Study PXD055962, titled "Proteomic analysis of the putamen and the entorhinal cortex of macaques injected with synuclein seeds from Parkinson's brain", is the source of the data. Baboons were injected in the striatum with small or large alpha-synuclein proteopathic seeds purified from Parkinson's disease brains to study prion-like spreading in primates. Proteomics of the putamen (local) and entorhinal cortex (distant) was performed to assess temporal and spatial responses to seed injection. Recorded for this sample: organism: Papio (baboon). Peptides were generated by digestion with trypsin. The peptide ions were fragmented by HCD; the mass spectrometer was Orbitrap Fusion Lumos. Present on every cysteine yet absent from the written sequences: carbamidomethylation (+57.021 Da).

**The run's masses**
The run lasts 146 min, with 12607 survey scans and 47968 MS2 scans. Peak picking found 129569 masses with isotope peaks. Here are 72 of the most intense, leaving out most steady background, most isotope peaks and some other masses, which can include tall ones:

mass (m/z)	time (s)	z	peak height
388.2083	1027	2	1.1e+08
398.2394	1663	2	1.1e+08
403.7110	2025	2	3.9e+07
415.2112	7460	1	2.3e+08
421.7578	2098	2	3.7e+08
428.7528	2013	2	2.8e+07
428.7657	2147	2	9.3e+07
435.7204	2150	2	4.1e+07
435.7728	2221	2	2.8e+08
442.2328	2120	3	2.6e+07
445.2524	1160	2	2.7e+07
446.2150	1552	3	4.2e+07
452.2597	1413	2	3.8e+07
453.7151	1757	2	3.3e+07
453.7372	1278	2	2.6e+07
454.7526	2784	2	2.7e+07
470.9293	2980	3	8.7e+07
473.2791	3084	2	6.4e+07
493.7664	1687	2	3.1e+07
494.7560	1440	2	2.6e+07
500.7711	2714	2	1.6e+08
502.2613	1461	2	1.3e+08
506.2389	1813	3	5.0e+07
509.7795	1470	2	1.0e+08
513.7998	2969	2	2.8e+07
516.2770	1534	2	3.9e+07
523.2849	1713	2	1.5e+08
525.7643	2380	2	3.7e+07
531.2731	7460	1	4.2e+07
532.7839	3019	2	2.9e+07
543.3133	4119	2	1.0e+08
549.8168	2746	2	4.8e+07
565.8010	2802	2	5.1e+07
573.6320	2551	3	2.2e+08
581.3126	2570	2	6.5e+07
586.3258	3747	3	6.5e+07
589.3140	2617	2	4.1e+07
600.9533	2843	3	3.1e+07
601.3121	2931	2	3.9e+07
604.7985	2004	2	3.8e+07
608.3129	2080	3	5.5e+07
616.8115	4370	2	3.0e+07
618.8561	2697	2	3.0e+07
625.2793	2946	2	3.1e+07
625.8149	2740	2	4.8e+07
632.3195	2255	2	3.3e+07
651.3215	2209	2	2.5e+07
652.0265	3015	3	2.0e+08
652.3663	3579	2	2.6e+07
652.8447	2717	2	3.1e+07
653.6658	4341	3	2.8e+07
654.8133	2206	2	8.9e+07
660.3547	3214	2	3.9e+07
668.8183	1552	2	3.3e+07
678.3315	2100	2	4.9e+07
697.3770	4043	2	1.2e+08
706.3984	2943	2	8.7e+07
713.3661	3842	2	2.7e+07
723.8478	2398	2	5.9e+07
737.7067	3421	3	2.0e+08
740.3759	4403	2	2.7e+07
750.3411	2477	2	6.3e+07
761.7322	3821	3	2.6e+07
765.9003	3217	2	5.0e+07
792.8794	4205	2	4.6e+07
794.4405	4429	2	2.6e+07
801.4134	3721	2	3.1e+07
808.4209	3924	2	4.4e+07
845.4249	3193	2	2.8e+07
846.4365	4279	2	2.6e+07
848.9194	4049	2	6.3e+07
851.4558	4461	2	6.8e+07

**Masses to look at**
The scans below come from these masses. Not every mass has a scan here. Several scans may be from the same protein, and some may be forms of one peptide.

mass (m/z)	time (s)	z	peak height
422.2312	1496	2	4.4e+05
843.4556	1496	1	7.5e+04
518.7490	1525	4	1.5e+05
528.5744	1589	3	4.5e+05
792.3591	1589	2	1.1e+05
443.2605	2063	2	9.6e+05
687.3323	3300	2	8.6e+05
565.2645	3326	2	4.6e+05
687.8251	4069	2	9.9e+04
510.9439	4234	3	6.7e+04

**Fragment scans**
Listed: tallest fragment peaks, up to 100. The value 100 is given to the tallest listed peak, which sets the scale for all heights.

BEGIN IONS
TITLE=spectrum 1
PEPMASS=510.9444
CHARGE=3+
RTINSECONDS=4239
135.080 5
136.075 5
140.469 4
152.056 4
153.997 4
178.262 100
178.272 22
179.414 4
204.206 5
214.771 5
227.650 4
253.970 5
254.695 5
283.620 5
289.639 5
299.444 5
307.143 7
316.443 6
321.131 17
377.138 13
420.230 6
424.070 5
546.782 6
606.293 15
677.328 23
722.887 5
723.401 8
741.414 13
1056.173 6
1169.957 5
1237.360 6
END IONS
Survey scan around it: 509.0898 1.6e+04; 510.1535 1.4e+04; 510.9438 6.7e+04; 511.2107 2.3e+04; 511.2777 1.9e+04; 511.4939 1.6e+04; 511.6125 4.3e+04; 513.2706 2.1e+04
Best candidate: EKDILAAIAADLCK - 0.90
Protein: Aldehyde dehydrogenase (ALDH3A2, A0A2I3MS78, Papio anubis)
Labelled peaks: 307.14 y2, 420.23 y3, 606.29 y5, 677.33 y6, 741.41 b7, 723.40 b7-H2O

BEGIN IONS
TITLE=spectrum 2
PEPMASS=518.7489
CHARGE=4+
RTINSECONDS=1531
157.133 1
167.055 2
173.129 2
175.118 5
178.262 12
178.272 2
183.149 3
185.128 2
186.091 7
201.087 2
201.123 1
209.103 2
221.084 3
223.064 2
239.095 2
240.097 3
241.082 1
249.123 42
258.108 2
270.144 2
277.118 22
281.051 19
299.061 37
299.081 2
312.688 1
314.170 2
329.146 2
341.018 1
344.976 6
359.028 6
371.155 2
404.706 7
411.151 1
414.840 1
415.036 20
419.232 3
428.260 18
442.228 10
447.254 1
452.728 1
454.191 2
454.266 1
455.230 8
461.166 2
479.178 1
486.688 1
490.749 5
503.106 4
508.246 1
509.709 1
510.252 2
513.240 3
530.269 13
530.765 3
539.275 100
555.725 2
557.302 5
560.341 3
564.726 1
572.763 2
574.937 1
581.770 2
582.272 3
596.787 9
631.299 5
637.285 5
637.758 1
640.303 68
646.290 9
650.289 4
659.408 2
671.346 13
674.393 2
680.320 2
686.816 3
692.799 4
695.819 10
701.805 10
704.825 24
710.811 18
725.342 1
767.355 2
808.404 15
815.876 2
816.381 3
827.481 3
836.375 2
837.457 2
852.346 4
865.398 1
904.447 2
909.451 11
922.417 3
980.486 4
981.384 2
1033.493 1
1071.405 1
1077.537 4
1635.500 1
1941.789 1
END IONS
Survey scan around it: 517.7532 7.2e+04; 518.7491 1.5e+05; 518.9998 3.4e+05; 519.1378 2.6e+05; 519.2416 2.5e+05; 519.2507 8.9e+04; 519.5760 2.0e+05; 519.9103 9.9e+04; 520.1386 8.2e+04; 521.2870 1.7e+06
Best candidate: IAEQPLEEEEDEDRKNK - 0.99
Protein: Ermin (ERMN, A0A096MV43, Papio anubis)
Labelled peaks: 904.45 y7, 452.73 y7²⁺, 1033.49 y8, 581.77 y9²⁺, 646.29 y10²⁺, 710.81 y11²⁺, 767.36 y12²⁺, 815.88 y13²⁺, 185.13 b2, 314.17 b3, 442.23 b4, 508.25 y8-H2O²⁺, 572.76 y9-H2O²⁺, 637.29 y10-H2O²⁺, 701.81 y11-H2O²⁺, 157.13 a2, 329.15 AEQ internal, 582.27 y9²⁺ 13C, 816.38 y13²⁺ 13C
Further peaks fit a co-eluting peptide: FESDPATHNEPGVR/3 at m/z 519.24, with 175.12 y1, 277.12 b2, 428.26 y4, 479.18 b4, 557.30 y5, 671.35 y6, 808.40 y7, 909.45 y8, 980.49 y9, 1077.54 y10

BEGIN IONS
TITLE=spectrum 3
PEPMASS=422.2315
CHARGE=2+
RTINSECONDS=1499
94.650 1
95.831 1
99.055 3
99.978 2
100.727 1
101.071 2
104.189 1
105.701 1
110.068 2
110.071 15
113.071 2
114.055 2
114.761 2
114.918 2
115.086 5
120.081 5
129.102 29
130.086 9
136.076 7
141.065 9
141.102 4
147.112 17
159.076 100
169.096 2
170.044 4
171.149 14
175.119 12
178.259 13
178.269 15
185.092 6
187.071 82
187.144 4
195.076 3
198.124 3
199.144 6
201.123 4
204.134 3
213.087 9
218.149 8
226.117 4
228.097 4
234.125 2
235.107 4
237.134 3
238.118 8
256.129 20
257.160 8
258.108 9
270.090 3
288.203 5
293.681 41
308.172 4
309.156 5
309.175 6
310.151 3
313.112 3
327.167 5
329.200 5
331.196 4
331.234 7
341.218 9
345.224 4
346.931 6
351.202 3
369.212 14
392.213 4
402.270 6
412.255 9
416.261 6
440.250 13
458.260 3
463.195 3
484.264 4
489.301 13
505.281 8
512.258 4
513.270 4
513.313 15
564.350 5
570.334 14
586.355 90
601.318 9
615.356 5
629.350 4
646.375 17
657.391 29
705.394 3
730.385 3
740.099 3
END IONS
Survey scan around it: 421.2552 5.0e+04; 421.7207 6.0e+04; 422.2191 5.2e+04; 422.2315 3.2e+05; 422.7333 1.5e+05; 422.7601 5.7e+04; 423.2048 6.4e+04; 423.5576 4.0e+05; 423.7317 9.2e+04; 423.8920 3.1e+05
Best candidate: DAAPSALAK - 0.99
Protein: Copine-6 (CPNE6, A0A2I3MXI4, Papio anubis)
Labelled peaks: 147.11 y1, 218.15 y2, 331.23 y3, 402.27 y4, 489.30 y5, 586.36 y6, 293.68 y6²⁺, 657.39 y7, 329.20 y7²⁺, 187.07 b2, 258.11 b3, 129.10 y1-H2O, 130.09 y1-NH3, 201.12 y2-NH3, 159.08 a2, 141.10 AP-CO internal, 169.10 AP internal, 185.09 PS internal, 238.12 APS-H2O internal, 256.13 APS internal, 327.17 AAPS internal, 369.21 PSAL internal, 440.25 PSALA internal

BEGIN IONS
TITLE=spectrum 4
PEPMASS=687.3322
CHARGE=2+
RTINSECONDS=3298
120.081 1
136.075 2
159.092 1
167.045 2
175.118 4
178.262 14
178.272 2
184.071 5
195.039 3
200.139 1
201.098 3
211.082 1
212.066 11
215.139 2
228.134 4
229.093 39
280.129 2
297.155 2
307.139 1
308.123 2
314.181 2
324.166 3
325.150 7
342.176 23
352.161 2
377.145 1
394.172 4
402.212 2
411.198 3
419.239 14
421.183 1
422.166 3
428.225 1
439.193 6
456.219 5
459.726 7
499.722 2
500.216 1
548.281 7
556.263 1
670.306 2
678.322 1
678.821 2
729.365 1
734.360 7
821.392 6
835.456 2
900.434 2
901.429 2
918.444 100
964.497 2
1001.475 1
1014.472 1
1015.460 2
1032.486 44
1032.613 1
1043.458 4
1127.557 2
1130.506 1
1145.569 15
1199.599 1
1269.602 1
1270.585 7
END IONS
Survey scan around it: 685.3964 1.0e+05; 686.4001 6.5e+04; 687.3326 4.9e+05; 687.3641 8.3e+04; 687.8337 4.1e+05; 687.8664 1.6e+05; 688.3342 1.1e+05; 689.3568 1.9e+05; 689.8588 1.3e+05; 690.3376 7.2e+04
Best candidate: NNLNPSWEPFR - 0.99
Protein: Copine-6 (CPNE6, A0A2I3MXI4, Papio anubis)
Labelled peaks: 175.12 y1, 419.24 y3, 548.28 y4, 734.36 y5, 821.39 y6, 411.20 y6²⁺, 918.44 y7, 459.73 y7²⁺, 1032.49 y8, 1145.57 y9, 229.09 b2, 342.18 b3, 456.22 b4, 402.21 y3-NH3, 900.43 y7-H2O, 1014.47 y8-H2O, 1015.46 y8-NH3, 1127.56 y9-H2O, 211.08 b2-H2O, 212.07 b2-NH3, 324.17 b3-H2O, 325.15 b3-NH3, 439.19 b4-NH3, 201.10 a2, 314.18 a3, 428.23 a4, 678.32 prec-H2O²⁺, 678.82 prec-NH3²⁺, 200.14 NL-CO internal, 228.13 NL internal, 500.22 PSWE internal, 120.08 imm(F), 159.09 imm(W), 901.43 y7-H2O 13C

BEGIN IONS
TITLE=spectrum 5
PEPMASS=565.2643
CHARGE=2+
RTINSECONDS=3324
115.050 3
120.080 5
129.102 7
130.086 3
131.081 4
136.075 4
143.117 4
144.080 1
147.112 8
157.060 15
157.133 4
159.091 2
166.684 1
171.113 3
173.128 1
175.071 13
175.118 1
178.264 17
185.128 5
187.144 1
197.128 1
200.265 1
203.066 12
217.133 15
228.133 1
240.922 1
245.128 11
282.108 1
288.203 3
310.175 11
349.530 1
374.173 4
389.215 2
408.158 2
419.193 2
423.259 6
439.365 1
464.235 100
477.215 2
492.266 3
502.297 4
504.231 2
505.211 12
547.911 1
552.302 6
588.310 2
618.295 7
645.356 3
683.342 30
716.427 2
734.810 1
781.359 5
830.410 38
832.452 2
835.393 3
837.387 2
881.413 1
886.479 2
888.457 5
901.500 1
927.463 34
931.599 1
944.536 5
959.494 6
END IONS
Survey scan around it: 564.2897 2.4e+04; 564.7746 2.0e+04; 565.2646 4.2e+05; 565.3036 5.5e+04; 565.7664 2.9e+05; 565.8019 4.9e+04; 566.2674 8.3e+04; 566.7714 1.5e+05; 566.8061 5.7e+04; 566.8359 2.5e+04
Best candidate: SDPFMEIYK - 0.99
Protein: Copine-6 (CPNE6, A0A2I3MXI4, Papio anubis)
Labelled peaks: 147.11 y1, 310.18 y2, 423.26 y3, 552.30 y4, 683.34 y5, 830.41 y6, 927.46 y7, 464.24 y7²⁺, 203.07 b2, 129.10 y1-H2O, 130.09 y1-NH3, 282.11 b3-H2O, 175.07 a2, 217.13 PF-CO internal, 245.13 PF internal, 374.17 MEI internal, 408.16 FME internal, 505.21 PFME internal, 618.30 PFMEI internal, 781.36 PFMEIY internal, 120.08 imm(F), 136.08 imm(Y)

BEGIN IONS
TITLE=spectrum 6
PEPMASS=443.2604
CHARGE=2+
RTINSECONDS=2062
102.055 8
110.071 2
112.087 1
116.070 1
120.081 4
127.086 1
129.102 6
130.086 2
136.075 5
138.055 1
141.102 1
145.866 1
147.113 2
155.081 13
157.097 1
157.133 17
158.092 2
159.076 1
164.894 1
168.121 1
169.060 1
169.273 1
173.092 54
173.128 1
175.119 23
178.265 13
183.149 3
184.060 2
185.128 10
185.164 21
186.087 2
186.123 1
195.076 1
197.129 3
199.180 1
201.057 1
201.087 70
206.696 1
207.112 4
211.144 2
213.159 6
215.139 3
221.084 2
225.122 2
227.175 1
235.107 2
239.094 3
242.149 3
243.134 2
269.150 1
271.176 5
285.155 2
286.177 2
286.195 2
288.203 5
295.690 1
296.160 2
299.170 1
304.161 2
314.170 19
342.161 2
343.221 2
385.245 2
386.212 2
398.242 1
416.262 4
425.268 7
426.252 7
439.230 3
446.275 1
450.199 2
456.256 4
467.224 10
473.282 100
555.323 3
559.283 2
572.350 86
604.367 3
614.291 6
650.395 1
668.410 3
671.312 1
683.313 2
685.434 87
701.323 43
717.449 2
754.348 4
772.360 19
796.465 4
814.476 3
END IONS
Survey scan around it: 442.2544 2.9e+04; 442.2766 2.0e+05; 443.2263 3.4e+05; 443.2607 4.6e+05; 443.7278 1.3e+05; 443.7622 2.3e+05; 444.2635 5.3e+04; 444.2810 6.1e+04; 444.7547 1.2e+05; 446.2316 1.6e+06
Best candidate: AELVGQLR - 0.99
Protein: Phospholysine phosphohistidine inorganic pyrophosphate phosphatase (LHPP, A0A096NU58, Papio anubis)
Labelled peaks: 175.12 y1, 288.20 y2, 416.26 y3, 473.28 y4, 572.35 y5, 685.43 y6, 343.22 y6²⁺, 814.48 y7, 201.09 b2, 314.17 b3, 158.09 y1-NH3, 271.18 y2-NH3, 456.26 y4-NH3, 555.32 y5-NH3, 668.41 y6-NH3, 796.47 y7-H2O, 296.16 b3-H2O, 173.09 a2, 286.18 a3, 129.10 VG-CO internal, 157.10 VG internal, 185.16 LV-CO internal, 186.09 GQ internal, 213.16 LV internal, 215.14 EL-CO internal, 225.12 EL-H2O internal, 242.15 QL internal, 243.13 EL internal, 285.16 VGQ internal, 299.17 GQL internal, 398.24 LVGQ internal, 102.06 imm(E), 112.09 imm(R-NH3)

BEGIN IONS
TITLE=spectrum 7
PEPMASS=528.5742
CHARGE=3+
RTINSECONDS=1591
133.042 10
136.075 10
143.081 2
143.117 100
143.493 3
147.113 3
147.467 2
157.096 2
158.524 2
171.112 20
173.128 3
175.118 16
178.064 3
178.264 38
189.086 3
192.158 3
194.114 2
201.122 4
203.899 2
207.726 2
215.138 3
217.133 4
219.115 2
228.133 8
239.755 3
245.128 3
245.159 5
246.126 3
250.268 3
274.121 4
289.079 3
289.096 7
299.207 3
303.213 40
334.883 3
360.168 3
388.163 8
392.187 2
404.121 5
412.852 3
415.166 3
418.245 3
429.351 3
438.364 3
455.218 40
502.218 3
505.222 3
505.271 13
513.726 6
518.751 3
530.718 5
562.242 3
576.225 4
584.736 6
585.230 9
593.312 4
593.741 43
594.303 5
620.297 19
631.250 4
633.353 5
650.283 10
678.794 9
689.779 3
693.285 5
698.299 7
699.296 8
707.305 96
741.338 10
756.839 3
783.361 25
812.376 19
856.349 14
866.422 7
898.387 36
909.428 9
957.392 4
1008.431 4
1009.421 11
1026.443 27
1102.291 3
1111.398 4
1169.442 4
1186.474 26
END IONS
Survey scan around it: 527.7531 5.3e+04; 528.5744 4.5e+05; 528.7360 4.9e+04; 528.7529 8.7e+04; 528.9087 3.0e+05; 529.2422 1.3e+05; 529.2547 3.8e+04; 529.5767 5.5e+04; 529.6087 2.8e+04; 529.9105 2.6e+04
Best candidate: AVGGICQDYDSDKR - 0.99
Protein: Copine-6 (CPNE6, A0A2I3MXI4, Papio anubis)
Labelled peaks: 175.12 y1, 303.21 y2, 505.27 y4, 620.30 y5, 783.36 y6, 392.19 y6²⁺, 898.39 y7, 1026.44 y8, 513.73 y8²⁺, 1186.47 y9, 593.74 y9²⁺, 650.28 y10²⁺, 678.79 y11²⁺, 707.31 y12²⁺, 756.84 y13²⁺, 171.11 b2, 228.13 b3, 1008.43 y8-H2O, 1009.42 y8-NH3, 1169.44 y9-NH3, 584.74 y9-H2O²⁺, 585.23 y9-NH3²⁺, 698.30 y12-H2O²⁺, 143.12 a2, 157.10 VG internal, 246.13 IC-CO internal, 274.12 IC internal, 289.10 CQ internal, 388.16 GGIC internal, 404.12 CQD internal, 133.04 imm(C(cam)), 136.08 imm(Y)
Further peaks fit a co-eluting peptide: VTYMEEER/2 at m/z 528.74, with 201.12 b2, 562.24 y4, 693.29 y5, 856.35 y6, 957.39 y7

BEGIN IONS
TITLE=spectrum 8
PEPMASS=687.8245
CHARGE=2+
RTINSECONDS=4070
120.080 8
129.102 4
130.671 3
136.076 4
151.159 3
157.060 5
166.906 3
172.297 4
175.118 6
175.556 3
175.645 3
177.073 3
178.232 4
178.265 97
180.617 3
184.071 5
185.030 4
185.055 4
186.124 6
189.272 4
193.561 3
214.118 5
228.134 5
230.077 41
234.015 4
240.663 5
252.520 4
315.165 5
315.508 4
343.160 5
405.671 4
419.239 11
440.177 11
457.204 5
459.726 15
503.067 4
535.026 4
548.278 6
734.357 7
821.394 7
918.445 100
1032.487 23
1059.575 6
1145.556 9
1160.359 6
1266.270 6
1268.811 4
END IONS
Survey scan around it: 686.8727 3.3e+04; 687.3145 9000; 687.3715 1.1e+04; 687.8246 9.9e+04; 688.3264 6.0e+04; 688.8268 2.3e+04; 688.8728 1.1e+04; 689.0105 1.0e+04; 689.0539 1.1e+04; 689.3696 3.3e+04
Relative to scan 4, this peptide measures about 0.98 Da heavier. Recurring here: that scan's y1, y3, y4, y5, y6, y7, y7²⁺ and y8. Shifted by that mass: that scan's b2 to 230.08, b3 to 343.16, b4 to 457.20.
Best candidate: NN(deam)LNPSWEPFR - 0.65 or N(deam)NLNPSWEPFR - 0.30
Too few site-determining ions to place the modification firmly.
Protein: Copine-6 (CPNE6, A0A2I3MXI4, Papio anubis)
Labelled peaks under the best match: 175.12 y1, 419.24 y3, 548.28 y4, 734.36 y5, 821.39 y6, 918.45 y7, 459.73 y7²⁺, 1032.49 y8, 230.08 b2, 343.16 b3, 457.20 b4, 440.18 b4-NH3, 315.17 a3, 228.13 LN internal, 120.08 imm(F)

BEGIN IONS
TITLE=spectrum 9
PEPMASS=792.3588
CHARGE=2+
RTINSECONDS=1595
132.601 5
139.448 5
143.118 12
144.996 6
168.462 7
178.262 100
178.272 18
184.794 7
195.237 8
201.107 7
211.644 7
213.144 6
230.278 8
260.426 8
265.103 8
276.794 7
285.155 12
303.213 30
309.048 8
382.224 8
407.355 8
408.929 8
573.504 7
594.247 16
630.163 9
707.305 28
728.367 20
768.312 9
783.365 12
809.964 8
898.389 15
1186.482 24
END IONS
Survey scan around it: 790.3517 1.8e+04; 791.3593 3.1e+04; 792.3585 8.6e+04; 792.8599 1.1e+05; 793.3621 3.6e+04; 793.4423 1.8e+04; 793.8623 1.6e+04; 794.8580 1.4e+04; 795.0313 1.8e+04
Same neutral mass as scan 7, in a different charge state and at about the same time. Recurring here: scan 7's y2, y6, y7, y9 and y12²⁺.
Best candidate: AVGGICQDYDSDKR - 0.90
Protein: Copine-6 (CPNE6, A0A2I3MXI4, Papio anubis)
Labelled peaks: 303.21 y2, 783.37 y6, 898.39 y7, 1186.48 y9, 707.31 y12²⁺, 285.16 b4, 143.12 a2

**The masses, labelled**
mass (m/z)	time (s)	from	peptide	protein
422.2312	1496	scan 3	DAAPSALAK	CPNE6
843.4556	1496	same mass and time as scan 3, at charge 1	DAAPSALAK	CPNE6
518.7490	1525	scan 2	IAEQPLEEEEDEDRKNK	ERMN
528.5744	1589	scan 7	AVGGICQDYDSDKR	CPNE6
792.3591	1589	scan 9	AVGGICQDYDSDKR	CPNE6
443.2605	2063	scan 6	AELVGQLR	LHPP
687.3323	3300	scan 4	NNLNPSWEPFR	CPNE6
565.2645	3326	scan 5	SDPFMEIYK	CPNE6
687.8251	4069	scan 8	NN(deam)LNPSWEPFR (site uncertain)	CPNE6
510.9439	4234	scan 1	EKDILAAIAADLCK	ALDH3A2

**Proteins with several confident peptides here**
- Scans 3, 4, 5, 7, 8 and 9: 4 peptides of Copine-6 (CPNE6, A0A2I3MXI4, Papio anubis). These scans cover residues 227-235, 253-263, 398-411 and 567-575 of its 612 residues.